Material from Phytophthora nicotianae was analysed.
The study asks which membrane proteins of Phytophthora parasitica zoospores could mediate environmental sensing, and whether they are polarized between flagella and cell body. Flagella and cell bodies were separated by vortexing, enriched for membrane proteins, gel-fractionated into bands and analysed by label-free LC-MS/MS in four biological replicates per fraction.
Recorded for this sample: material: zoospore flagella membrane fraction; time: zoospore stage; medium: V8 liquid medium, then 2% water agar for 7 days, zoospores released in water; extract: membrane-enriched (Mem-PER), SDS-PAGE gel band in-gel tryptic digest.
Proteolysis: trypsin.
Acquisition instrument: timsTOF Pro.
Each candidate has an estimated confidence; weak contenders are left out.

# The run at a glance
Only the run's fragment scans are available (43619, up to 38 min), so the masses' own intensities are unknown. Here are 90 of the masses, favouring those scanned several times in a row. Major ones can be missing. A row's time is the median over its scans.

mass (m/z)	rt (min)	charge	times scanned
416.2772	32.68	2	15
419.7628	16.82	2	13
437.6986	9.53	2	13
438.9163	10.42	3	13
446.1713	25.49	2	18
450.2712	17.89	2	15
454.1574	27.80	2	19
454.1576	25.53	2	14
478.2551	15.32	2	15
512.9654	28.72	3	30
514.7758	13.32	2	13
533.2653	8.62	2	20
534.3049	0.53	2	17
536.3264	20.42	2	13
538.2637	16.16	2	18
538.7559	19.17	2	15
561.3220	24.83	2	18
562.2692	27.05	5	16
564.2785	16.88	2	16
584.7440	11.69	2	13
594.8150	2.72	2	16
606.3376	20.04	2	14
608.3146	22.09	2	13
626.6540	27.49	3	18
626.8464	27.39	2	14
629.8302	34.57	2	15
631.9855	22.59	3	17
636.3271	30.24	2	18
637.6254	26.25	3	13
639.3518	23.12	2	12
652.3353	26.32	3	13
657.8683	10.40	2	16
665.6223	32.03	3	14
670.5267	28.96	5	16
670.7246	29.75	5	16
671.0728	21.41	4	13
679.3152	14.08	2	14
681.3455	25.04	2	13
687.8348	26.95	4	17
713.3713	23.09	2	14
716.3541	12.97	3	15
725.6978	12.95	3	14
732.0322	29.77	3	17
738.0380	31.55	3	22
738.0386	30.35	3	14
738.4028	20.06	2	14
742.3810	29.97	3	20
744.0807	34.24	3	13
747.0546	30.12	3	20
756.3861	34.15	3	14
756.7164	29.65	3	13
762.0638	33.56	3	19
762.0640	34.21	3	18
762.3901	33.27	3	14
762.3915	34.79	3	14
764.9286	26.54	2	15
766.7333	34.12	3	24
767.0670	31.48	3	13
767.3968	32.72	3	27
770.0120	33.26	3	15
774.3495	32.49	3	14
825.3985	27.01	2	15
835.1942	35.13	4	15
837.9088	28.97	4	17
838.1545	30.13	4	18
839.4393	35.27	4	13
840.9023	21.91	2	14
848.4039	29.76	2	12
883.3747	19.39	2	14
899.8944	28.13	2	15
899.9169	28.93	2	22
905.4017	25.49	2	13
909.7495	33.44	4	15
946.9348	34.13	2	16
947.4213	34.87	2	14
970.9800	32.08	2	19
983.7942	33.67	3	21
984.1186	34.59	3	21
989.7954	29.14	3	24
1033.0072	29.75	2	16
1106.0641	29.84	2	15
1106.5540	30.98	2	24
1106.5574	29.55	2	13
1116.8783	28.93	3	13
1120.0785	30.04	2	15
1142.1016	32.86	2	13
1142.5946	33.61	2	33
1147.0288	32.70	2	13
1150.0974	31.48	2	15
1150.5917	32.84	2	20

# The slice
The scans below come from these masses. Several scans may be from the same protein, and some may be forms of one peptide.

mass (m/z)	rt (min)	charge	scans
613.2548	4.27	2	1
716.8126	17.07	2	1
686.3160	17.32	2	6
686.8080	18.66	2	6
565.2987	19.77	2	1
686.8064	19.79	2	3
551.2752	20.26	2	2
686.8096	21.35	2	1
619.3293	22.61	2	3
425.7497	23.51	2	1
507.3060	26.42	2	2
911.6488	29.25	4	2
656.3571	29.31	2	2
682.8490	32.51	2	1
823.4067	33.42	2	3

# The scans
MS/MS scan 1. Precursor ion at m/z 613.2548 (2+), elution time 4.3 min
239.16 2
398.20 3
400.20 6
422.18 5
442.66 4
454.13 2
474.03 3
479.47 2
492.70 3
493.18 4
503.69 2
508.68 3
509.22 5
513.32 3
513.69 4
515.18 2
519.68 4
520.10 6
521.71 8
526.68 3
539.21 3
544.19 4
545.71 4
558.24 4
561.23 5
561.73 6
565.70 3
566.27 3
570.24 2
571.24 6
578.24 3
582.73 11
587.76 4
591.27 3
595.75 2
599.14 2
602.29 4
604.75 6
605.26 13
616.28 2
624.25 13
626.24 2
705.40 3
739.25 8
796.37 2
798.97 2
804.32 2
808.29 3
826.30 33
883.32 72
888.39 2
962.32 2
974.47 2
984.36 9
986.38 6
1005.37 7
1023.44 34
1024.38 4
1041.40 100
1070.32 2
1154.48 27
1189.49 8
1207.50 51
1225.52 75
Peak assignments: {"y(3)": 422.18, "y(4)": 509.22, "y(5)": 624.25, "y(7)": 826.30, "y(8)": 883.32, "y(9)": 984.36, "y(9)++": 492.70, "y(10)": 1041.40, "y(11)": 1154.48, "b(7)": 602.29, "b(9)": 804.32, "y(7)-H2O": 808.29, "y(10)-NH3": 1024.38, "p-NH3++": 604.75, "p": 1225.52}
Ranked matches:
- ALGTGSDDSSC(cam)R [0.90]
Protein: Guanine nucleotide-binding protein subunit beta (L916_20344, W2HXC8)

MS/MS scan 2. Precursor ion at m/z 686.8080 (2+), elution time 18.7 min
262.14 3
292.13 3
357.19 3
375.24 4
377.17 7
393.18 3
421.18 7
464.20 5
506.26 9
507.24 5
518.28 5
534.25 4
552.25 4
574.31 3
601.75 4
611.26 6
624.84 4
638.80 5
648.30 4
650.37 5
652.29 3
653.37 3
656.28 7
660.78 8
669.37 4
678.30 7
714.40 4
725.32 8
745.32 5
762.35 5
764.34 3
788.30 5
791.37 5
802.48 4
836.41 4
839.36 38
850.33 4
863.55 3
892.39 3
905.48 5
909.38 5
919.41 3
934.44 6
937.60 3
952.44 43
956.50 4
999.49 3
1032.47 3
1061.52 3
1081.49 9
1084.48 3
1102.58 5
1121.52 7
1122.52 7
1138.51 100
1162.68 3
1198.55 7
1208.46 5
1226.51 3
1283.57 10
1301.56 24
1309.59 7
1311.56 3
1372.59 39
Peak assignments: {"y(2)": 262.14, "y(3)": 377.17, "y(4)": 464.20, "y(5)": 611.26, "y(6)": 725.32, "y(7)": 839.36, "y(8)": 952.44, "y(9)": 1081.49, "y(10)": 1138.51, "y(11)": 1301.56, "b(3)": 292.13, "b(4)": 421.18, "b(5)": 534.25, "b(6)": 648.30, "b(7)": 762.35, "b(11)": 1226.51, "y(8)-H2O": 934.44, "y(11)-H2O": 1283.57, "b(7)-NH3": 745.32, "b(8)-NH3": 892.39, "p-NH3++": 678.30}
Ranked matches:
- AYGELNNFSN(deam)DK [0.99]
Protein: Guanine nucleotide-binding protein subunit beta (L916_20344, W2HXC8)

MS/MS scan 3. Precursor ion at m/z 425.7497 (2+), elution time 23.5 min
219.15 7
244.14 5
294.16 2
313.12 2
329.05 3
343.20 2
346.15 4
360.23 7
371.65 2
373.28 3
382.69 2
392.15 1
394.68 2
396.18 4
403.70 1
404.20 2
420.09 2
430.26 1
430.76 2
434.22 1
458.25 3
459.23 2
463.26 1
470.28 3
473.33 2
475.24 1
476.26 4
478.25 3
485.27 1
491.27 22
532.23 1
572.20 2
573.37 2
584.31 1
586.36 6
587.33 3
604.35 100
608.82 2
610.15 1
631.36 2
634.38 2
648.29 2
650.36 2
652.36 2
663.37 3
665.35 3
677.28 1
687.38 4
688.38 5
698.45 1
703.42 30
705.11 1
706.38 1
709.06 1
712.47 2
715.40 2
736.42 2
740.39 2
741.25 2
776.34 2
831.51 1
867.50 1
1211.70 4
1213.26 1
Peak assignments: {"y(5)": 604.35, "y(6)": 703.42, "b(3)": 360.23, "b(4)": 491.27, "y(3)-NH3": 343.20, "y(5)-NH3++": 294.16, "a(2)": 219.15}
Ranked matches:
- FVLMVNK [0.95]
Protein: AP complex subunit sigma (L914_17169, W2FZF7)

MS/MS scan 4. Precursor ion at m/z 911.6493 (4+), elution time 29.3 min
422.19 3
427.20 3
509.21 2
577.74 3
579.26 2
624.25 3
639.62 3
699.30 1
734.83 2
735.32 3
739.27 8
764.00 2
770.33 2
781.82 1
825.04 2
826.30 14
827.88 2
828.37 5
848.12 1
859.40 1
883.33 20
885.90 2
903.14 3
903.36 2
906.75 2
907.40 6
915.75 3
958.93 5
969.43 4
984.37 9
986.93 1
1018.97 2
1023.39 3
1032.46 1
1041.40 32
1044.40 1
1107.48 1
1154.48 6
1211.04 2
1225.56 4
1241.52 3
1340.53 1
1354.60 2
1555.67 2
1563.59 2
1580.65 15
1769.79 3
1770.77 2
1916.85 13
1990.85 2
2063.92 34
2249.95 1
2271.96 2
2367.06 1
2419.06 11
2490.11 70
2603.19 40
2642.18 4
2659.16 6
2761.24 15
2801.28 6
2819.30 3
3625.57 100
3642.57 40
Relative to scan 1, the neutral mass is about 2418.07 Da heavier. Recurring here: scan 1's y(3), y(4), y(5), y(7), y(8), y(9), y(10) and y(11).
Peak assignments: {"y(3)": 422.19, "y(4)": 509.21, "y(5)": 624.25, "y(6)": 739.27, "y(7)": 826.30, "y(8)": 883.33, "y(9)": 984.37, "y(10)": 1041.40, "y(11)": 1154.48, "y(11)++": 577.74, "y(16)": 1580.65, "b(11)": 1241.52, "b(12)": 1354.60, "b(13)++": 734.83, "b(14)": 1555.67, "b(15)++": 827.88, "b(16)": 1769.79, "b(17)": 1916.85, "b(17)++": 958.93, "b(17)+++": 639.62, "b(18)": 2063.92, "b(18)++": 1032.46, "b(22)": 2419.06, "b(23)": 2490.11, "b(24)": 2603.19, "b(26)": 2761.24, "y(10)-H2O": 1023.39, "y(16)-H2O++": 781.82, "y(22)-H2O": 2271.96, "b(6)-NH3": 699.30, "b(25)-H2O": 2642.18, "b(27)-NH3": 2801.28, "p-NH3++++": 907.40, "int. PSGNA": 427.20}
Ranked matches:
- TTHTFQGHESDINSVDFFPSGNALGTGSDDSSC(cam)R [0.99]
Protein: Guanine nucleotide-binding protein subunit beta (L916_20344, W2HXC8)

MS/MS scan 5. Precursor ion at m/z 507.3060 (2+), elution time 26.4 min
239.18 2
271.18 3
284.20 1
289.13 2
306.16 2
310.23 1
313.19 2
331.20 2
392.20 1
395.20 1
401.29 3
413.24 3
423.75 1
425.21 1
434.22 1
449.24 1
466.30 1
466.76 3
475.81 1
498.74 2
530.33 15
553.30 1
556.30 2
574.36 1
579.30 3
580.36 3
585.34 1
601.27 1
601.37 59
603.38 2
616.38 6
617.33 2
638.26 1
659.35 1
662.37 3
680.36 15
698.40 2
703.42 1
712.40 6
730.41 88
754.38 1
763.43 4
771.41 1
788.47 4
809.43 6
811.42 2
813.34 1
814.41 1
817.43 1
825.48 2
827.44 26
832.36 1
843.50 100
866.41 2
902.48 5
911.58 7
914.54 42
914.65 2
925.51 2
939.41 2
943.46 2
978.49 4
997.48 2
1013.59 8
Peak assignments: {"y(3)": 401.29, "y(4)": 530.33, "y(5)": 601.37, "y(6)": 730.41, "y(7)": 843.50, "y(8)": 914.54, "b(4)": 413.24, "y(2)-NH3": 271.18, "y(6)-H2O": 712.40, "y(7)-H2O": 825.48}
Ranked matches:
- VALEAEIIR [0.99]
Protein: AP complex subunit sigma (L914_17169, W2FZF7)

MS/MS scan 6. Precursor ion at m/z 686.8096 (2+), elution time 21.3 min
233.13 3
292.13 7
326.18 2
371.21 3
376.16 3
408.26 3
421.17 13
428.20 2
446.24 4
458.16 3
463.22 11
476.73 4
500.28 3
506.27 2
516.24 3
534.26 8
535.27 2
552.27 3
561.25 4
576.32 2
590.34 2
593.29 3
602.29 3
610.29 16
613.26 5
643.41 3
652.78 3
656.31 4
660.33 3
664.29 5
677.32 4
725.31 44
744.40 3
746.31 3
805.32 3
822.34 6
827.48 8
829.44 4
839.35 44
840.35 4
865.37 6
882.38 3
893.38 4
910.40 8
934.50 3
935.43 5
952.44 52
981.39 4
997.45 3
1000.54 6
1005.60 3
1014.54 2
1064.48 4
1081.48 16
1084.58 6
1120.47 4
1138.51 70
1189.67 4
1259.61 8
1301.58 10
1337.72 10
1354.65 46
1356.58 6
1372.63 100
Same precursor as scan 2, but 3 min later. A modification may sit on another residue here, which would move the fragments between the two sites. Recurring here: that scan's b(4), b(5), y(6), y(7), y(8), y(9), y(10) and y(11).
Peak assignments: {"y(4)": 463.22, "y(5)": 610.29, "y(6)": 725.31, "y(7)": 839.35, "y(8)": 952.44, "y(8)++": 476.73, "y(9)": 1081.48, "y(10)": 1138.51, "y(11)": 1301.58, "b(3)": 292.13, "b(4)": 421.17, "b(5)": 534.26, "b(8)": 910.40, "y(7)-NH3": 822.34, "y(8)-NH3": 935.43, "y(10)-NH3++": 561.25, "b(5)-H2O": 516.24, "b(7)-NH3": 746.31, "b(8)-NH3": 893.38}
Ranked matches:
- AYGELNN(deam)FSNDK [0.98]
Protein: Guanine nucleotide-binding protein subunit beta (L916_20344, W2HXC8)

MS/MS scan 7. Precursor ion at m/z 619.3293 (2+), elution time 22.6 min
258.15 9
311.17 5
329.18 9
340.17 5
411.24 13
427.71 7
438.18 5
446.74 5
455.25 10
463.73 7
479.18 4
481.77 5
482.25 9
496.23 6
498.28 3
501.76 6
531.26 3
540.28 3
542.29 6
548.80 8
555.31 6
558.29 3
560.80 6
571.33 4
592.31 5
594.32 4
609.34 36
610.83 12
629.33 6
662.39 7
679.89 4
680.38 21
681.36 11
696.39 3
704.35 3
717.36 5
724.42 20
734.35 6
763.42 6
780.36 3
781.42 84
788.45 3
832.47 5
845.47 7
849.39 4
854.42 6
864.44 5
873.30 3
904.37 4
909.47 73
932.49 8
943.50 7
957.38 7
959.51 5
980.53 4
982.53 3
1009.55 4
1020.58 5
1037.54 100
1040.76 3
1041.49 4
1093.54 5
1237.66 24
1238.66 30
Peak assignments: {"y(5)": 609.34, "y(6)": 680.38, "y(7)": 781.42, "y(8)": 909.47, "y(8)++": 455.25, "y(9)": 980.53, "y(10)": 1037.54, "b(3)": 258.15, "b(4)": 329.18, "b(6)": 558.29, "b(7)": 629.33, "y(5)-NH3": 592.31, "y(7)-H2O": 763.42, "y(9)-NH3++": 482.25, "b(4)-H2O": 311.17, "b(6)-H2O": 540.28, "p-NH3++": 610.83, "p": 1237.66, "p M+1": 1238.66}
Ranked matches:
- TVGAQTALSSFR [0.99]
Protein: Cilia- and flagella-associated protein 206 (L916_16592, W2I8E0)

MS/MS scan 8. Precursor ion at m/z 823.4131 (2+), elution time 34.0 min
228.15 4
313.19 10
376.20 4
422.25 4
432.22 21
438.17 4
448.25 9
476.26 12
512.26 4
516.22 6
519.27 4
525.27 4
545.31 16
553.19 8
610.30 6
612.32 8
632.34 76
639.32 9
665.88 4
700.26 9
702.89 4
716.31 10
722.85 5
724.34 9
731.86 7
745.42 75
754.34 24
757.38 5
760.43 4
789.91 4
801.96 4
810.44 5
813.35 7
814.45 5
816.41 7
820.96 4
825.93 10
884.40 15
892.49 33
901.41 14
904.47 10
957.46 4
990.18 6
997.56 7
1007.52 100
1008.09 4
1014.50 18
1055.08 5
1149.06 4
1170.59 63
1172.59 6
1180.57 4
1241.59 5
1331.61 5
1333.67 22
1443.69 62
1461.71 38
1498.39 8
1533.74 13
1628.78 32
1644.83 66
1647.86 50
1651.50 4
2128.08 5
Peak assignments: {"y(3)": 432.22, "y(4)": 545.31, "y(5)": 632.34, "y(6)": 745.42, "y(7)": 892.49, "y(8)": 1007.52, "y(9)": 1170.59, "y(11)": 1461.71, "b(3)": 313.19, "b(5)": 639.32, "b(6)": 754.34, "b(7)": 901.41, "b(8)": 1014.50, "y(11)-H2O": 1443.69, "y(11)-NH3++": 722.85, "b(7)-NH3": 884.40}
Ranked matches:
- LAQYYDFLSIQER [0.99]
Protein: AP complex subunit sigma (L914_17169, W2FZF7)

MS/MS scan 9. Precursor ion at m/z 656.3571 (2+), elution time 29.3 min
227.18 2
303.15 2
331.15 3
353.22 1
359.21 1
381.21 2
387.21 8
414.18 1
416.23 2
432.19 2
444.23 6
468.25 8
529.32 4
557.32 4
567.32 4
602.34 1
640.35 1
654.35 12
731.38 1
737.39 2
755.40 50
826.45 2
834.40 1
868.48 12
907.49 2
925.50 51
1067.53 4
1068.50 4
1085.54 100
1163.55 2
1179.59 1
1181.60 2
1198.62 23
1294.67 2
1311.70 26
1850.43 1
Peak assignments: {"y(3)": 381.21, "y(4)": 468.25, "y(5)": 567.32, "y(6)": 654.35, "y(7)": 755.40, "y(8)": 868.48, "y(9)": 925.50, "y(10)": 1085.54, "y(11)": 1198.62, "b(2)": 227.18, "b(3)": 387.21, "b(4)": 444.23, "b(5)": 557.32, "y(7)-H2O": 737.39, "y(9)-H2O": 907.49, "y(10)-H2O": 1067.53, "y(10)-NH3": 1068.50, "y(11)-NH3": 1181.60, "b(6)-H2O": 640.35, "b(8)-H2O": 826.45, "a(3)": 359.21, "a(4)": 416.23, "a(5)": 529.32, "p": 1311.70, "int. LC(cam)G": 331.15, "int. C(cam)GIT": 432.19}
Ranked matches:
- ILC(cam)GITSVSFSK [0.99]
Protein: Guanine nucleotide-binding protein subunit beta (L916_20344, W2HXC8)

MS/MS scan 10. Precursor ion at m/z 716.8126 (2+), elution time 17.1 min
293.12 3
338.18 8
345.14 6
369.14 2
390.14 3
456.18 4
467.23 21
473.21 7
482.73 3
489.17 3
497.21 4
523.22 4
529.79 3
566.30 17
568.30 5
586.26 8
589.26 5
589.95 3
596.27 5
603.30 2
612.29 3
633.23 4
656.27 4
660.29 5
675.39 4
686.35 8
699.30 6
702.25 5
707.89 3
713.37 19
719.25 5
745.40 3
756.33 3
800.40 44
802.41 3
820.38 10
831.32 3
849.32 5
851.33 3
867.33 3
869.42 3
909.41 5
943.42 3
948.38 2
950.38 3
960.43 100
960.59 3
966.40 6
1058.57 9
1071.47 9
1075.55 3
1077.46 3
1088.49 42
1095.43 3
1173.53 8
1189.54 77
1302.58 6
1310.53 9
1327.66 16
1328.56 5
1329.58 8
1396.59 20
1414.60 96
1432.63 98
Peak assignments: {"y(2)": 338.18, "y(3)": 467.23, "y(4)": 566.30, "y(5)": 713.37, "y(6)": 800.40, "y(7)": 960.43, "y(8)": 1088.49, "y(9)": 1189.54, "b(3)": 345.14, "b(5)": 633.23, "b(7)": 867.33, "b(8)": 966.40, "b(9)": 1095.43, "y(8)-NH3": 1071.47, "y(9)-H2O++": 586.26, "b(4)-NH3": 456.18, "b(6)-H2O": 702.25, "b(7)-H2O": 849.32, "p": 1432.63, "int. TQC(cam)": 390.14}
Ranked matches:
- NETQC(cam)SFVEYR [0.99]
Protein: AP complex subunit sigma (L914_17169, W2FZF7)

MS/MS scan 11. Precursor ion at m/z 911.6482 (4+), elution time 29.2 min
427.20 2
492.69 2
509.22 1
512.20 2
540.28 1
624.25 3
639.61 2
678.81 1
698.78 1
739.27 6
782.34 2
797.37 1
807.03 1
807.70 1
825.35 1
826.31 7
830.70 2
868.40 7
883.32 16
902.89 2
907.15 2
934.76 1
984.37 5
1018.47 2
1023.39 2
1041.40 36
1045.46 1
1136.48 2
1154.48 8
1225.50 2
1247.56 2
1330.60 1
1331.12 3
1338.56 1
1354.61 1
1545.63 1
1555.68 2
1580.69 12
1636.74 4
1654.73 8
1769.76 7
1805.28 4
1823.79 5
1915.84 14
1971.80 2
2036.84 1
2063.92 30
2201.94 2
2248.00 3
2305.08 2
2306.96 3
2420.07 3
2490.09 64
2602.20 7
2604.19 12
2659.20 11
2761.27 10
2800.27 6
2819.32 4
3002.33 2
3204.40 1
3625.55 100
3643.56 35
Same precursor as scan 4 and at about the same time. Recurring here: scan 4's y(4), y(5), y(6), y(7), y(8), y(9), y(10) and y(11).
Peak assignments: {"y(4)": 509.22, "y(5)": 624.25, "y(6)": 739.27, "y(7)": 826.31, "y(8)": 883.32, "y(9)": 984.37, "y(9)++": 492.69, "y(10)": 1041.40, "y(11)": 1154.48, "y(12)": 1225.50, "y(14)++": 698.78, "y(16)": 1580.69, "b(12)": 1354.61, "b(14)": 1555.68, "b(15)": 1654.73, "b(16)": 1769.76, "b(17)+++": 639.61, "b(18)": 2063.92, "b(20)": 2248.00, "b(22)+++": 807.03, "b(23)": 2490.09, "b(23)+++": 830.70, "b(24)+++": 868.40, "b(25)++": 1330.60, "b(26)": 2761.27, "y(10)-H2O": 1023.39, "y(10)-H2O++": 512.20, "y(11)-H2O": 1136.48, "y(19)-H2O": 1971.80, "b(15)-H2O": 1636.74, "b(27)-H2O": 2800.27, "b(29)-H2O": 3002.33, "b(31)-H2O": 3204.40, "p-H2O++++": 907.15, "p": 3643.56, "int. PSGNA": 427.20, "int. PSGNAL": 540.28}
Ranked matches:
- TTHTFQGHESDINSVDFFPSGNALGTGSDDSSC(cam)R [0.90]
Protein: Guanine nucleotide-binding protein subunit beta (L916_20344, W2HXC8)

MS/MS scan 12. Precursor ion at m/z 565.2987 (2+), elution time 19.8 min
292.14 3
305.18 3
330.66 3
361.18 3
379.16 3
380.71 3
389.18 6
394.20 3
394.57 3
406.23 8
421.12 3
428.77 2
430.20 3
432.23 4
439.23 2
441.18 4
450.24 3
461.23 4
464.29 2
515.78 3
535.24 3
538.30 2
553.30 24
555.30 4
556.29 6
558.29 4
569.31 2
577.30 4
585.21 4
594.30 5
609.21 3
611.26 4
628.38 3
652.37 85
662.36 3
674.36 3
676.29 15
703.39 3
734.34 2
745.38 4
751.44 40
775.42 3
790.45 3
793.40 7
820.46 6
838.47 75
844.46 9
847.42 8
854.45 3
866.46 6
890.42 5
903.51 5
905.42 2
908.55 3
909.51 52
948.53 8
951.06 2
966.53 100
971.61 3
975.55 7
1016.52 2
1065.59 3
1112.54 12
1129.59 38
Peak assignments: {"y(3)": 305.18, "y(4)": 406.23, "y(5)": 553.30, "y(6)": 652.37, "y(7)": 751.44, "y(8)": 838.47, "y(9)": 909.51, "y(10)": 966.53, "b(4)": 379.16, "b(6)": 577.30, "y(8)-H2O": 820.46, "y(10)-H2O": 948.53, "p-H2O++": 556.29, "p": 1129.59}
Ranked matches:
- YGASVVFTSAK [0.99]
Protein: Dynein light intermediate chain (AM587_10005506, W2JS65)

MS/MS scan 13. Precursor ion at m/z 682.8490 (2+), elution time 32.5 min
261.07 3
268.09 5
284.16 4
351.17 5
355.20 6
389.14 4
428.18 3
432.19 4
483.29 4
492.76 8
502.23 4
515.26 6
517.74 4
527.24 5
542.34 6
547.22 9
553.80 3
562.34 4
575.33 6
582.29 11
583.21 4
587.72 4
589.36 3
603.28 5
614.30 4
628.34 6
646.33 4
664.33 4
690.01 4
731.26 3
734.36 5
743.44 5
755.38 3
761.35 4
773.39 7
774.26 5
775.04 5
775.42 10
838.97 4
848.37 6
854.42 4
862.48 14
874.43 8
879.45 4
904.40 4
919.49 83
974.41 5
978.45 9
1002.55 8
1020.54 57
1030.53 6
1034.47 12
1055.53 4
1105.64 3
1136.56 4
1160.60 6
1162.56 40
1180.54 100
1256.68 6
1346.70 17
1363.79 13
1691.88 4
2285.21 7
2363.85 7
Peak assignments: {"y(5)": 589.36, "y(6)": 775.42, "y(7)": 862.48, "y(8)": 919.49, "y(9)": 1020.54, "y(10)": 1180.54, "y(10)-H2O": 1162.56, "b(9)-H2O": 974.41, "int. LC(cam)TG": 432.19}
Ranked matches:
- ALC(cam)TGSWDTLLK [0.99]
Protein: Guanine nucleotide-binding protein subunit beta (L916_20344, W2HXC8)

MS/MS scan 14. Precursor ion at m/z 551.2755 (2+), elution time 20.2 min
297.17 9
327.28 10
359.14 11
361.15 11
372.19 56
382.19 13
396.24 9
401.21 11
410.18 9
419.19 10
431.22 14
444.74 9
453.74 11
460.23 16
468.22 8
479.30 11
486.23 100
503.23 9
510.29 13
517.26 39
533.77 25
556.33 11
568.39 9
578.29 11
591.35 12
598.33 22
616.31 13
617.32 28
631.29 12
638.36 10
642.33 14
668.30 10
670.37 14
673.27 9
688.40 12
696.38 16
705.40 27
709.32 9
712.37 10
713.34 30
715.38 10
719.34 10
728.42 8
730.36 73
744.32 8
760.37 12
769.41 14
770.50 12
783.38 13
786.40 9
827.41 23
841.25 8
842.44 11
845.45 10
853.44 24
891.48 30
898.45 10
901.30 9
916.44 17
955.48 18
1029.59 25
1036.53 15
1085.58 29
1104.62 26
Peak assignments: {"y(4)": 372.19, "y(5)": 486.23, "y(7)": 642.33, "b(4)": 460.23, "b(6)": 616.31, "b(7)": 730.36, "b(8)": 827.41, "b(9)": 898.45, "b(10)": 955.48, "b(7)-NH3": 713.34}
Ranked matches:
- VSC(cam)LGVNPAGQ [0.99]
Protein: Guanine nucleotide-binding protein subunit beta (L916_20344, W2HXC8)

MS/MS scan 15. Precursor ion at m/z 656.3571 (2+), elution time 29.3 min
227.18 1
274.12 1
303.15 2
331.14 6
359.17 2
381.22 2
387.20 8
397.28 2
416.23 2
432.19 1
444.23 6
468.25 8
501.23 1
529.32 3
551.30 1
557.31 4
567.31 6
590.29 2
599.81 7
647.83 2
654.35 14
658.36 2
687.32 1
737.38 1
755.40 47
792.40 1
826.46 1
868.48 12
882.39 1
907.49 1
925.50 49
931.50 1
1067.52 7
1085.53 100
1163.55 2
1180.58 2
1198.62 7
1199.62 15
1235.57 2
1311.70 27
The same precursor as scan 9 and at about the same time. The peaks in common include scan 9's y(4), y(5), y(6), y(7), y(8), y(9), y(10) and y(11).
Peak assignments: {"y(3)": 381.22, "y(4)": 468.25, "y(5)": 567.31, "y(6)": 654.35, "y(7)": 755.40, "y(8)": 868.48, "y(9)": 925.50, "y(10)": 1085.53, "y(11)": 1198.62, "y(11)++": 599.81, "b(2)": 227.18, "b(3)": 387.20, "b(4)": 444.23, "b(5)": 557.31, "b(6)": 658.36, "b(9)": 931.50, "y(7)-H2O": 737.38, "y(9)-H2O": 907.49, "y(10)-H2O": 1067.52, "b(8)-H2O": 826.46, "a(4)": 416.23, "a(5)": 529.32, "p": 1311.70, "int. LC(cam)": 274.12, "int. LC(cam)G": 331.14, "int. C(cam)GIT": 432.19}
Ranked matches:
- ILC(cam)GITSVSFSK [0.99]
Protein: Guanine nucleotide-binding protein subunit beta (L916_20344, W2HXC8)

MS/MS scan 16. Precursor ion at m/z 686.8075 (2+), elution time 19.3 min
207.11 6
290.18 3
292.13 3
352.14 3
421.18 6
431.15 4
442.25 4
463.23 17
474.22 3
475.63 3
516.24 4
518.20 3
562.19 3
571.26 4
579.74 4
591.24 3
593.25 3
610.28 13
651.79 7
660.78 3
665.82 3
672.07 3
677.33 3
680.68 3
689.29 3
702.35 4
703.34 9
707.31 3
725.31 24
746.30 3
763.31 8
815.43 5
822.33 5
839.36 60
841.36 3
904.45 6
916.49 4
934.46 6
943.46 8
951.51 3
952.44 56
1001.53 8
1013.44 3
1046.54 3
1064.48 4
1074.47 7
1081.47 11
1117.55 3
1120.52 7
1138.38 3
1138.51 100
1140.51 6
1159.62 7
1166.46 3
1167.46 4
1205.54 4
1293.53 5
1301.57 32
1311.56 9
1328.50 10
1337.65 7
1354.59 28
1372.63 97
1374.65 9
The same precursor as scan 2. A modification may sit on another residue here, which would move the fragments between the two sites. Recurring here: that scan's b(3), b(4), y(6), y(7), y(8), y(9), y(10) and y(11).
Peak assignments: {"y(5)": 610.28, "y(6)": 725.31, "y(7)": 839.36, "y(8)": 952.44, "y(9)": 1081.47, "y(10)": 1138.51, "y(11)": 1301.57, "b(3)": 292.13, "b(4)": 421.18, "b(7)": 763.31, "y(5)-NH3": 593.25, "y(6)-H2O": 707.31, "y(7)-NH3": 822.33, "b(5)-H2O": 516.24, "b(7)-NH3": 746.30, "a(2)": 207.11}
Ranked matches:
- AYGELNN(deam)FSNDK [0.98]
Protein: Guanine nucleotide-binding protein subunit beta (L916_20344, W2HXC8)

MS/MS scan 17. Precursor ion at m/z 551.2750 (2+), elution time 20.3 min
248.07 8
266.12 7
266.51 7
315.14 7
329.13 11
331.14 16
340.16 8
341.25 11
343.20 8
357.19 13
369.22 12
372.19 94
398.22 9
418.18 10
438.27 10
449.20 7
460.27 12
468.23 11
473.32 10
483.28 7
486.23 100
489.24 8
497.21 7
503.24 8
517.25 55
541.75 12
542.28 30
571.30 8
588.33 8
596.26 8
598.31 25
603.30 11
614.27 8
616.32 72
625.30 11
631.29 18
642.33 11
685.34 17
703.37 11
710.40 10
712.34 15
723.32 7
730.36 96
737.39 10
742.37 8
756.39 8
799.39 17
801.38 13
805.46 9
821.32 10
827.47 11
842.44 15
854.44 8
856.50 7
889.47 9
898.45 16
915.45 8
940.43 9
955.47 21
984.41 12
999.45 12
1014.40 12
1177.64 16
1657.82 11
The same precursor as scan 14 and at about the same time. The peaks in common include that scan's b(6), b(7), b(9), b(10), y(4), y(5) and y(7).
Peak assignments: {"y(4)": 372.19, "y(5)": 486.23, "y(7)": 642.33, "y(9)": 915.45, "b(5)": 517.25, "b(6)": 616.32, "b(7)": 730.36, "b(9)": 898.45, "b(10)": 955.47, "y(7)-NH3": 625.30, "b(3)-H2O": 329.13, "b(6)-H2O": 598.31, "a(6)": 588.33, "p-H2O++": 542.28, "int. SC(cam)": 248.07, "int. NPAG": 340.16}
Ranked matches:
- VSC(cam)LGVNPAGQ [0.99]
Protein: Guanine nucleotide-binding protein subunit beta (L916_20344, W2HXC8)

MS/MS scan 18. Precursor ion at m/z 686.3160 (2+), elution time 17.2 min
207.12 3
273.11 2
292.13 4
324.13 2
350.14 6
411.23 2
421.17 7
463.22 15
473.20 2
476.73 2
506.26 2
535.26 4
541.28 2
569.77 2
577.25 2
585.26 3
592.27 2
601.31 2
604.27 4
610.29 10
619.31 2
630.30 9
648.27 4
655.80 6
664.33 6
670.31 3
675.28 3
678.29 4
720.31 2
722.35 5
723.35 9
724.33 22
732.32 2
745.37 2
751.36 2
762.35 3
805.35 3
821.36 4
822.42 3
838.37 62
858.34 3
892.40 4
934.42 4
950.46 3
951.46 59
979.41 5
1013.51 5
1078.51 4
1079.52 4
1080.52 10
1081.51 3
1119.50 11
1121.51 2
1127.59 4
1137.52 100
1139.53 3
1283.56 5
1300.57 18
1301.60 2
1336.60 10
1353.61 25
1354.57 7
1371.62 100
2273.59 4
Against scan 16, the neutral mass is about 0.98 Da lighter. Recurring here: scan 16's b(3), b(4) and y(5). Moved by the same mass: that scan's y(6) to 724.33, y(7) to 838.37, y(8) to 951.46, y(10) to 1137.52, y(11) to 1300.57.
Peak assignments: {"y(4)": 463.22, "y(5)": 610.29, "y(6)": 724.33, "y(7)": 838.37, "y(8)": 951.46, "y(10)": 1137.52, "y(11)": 1300.57, "b(3)": 292.13, "b(4)": 421.17, "b(7)": 762.35, "y(5)-H2O": 592.27, "y(8)-NH3": 934.42, "y(10)-H2O": 1119.50, "y(11)-NH3": 1283.56, "b(6)-H2O": 630.30, "b(8)-NH3": 892.40, "b(9)-NH3": 979.41, "p": 1371.62, "int. YGE": 350.14}
Ranked matches:
- AYGELNNFSNDK [0.99]
Protein: Guanine nucleotide-binding protein subunit beta (L916_20344, W2HXC8)

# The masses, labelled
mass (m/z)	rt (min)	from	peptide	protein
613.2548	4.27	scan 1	ALGTGSDDSSC(cam)R	Guanine nucleotide-binding protein subunit beta (W2HXC8)
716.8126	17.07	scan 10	NETQC(cam)SFVEYR	AP complex subunit sigma (W2FZF7)
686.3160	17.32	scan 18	AYGELNNFSNDK	Guanine nucleotide-binding protein subunit beta (W2HXC8)
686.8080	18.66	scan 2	AYGELNNFSN(deam)DK	Guanine nucleotide-binding protein subunit beta (W2HXC8)
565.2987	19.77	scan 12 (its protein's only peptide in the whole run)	YGASVVFTSAK	Dynein light intermediate chain (W2JS65) (rests on one peptide)
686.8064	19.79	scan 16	AYGELNN(deam)FSNDK	Guanine nucleotide-binding protein subunit beta (W2HXC8)
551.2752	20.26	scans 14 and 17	VSC(cam)LGVNPAGQ	Guanine nucleotide-binding protein subunit beta (W2HXC8)
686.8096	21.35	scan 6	AYGELNN(deam)FSNDK	Guanine nucleotide-binding protein subunit beta (W2HXC8)
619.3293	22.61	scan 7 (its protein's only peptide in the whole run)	TVGAQTALSSFR	Cilia- and flagella-associated protein 206 (W2I8E0) (rests on one peptide)
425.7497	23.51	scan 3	FVLMVNK	AP complex subunit sigma (W2FZF7)
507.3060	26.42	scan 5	VALEAEIIR	AP complex subunit sigma (W2FZF7)
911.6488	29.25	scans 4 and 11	TTHTFQGHESDINSVDFFPSGNALGTGSDDSSC(cam)R	Guanine nucleotide-binding protein subunit beta (W2HXC8)
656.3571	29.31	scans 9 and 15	ILC(cam)GITSVSFSK	Guanine nucleotide-binding protein subunit beta (W2HXC8)
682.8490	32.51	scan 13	ALC(cam)TGSWDTLLK	Guanine nucleotide-binding protein subunit beta (W2HXC8)
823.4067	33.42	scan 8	LAQYYDFLSIQER	AP complex subunit sigma (W2FZF7)

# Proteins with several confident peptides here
- Scans 1, 2, 4, 6, 9, 11, 13, 14, 15, 16, 17 and 18: 6 peptides of Guanine nucleotide-binding protein subunit beta (L916_20344, W2HXC8). These scans cover residues 220-253, 259-282 and 319-341 of its 344 residues.
- Scans 3, 5, 8 and 10: 4 peptides of AP complex subunit sigma (L914_17169, W2FZF7). These scans cover residues 4-10, 16-37 and 43-53 of its 144 residues.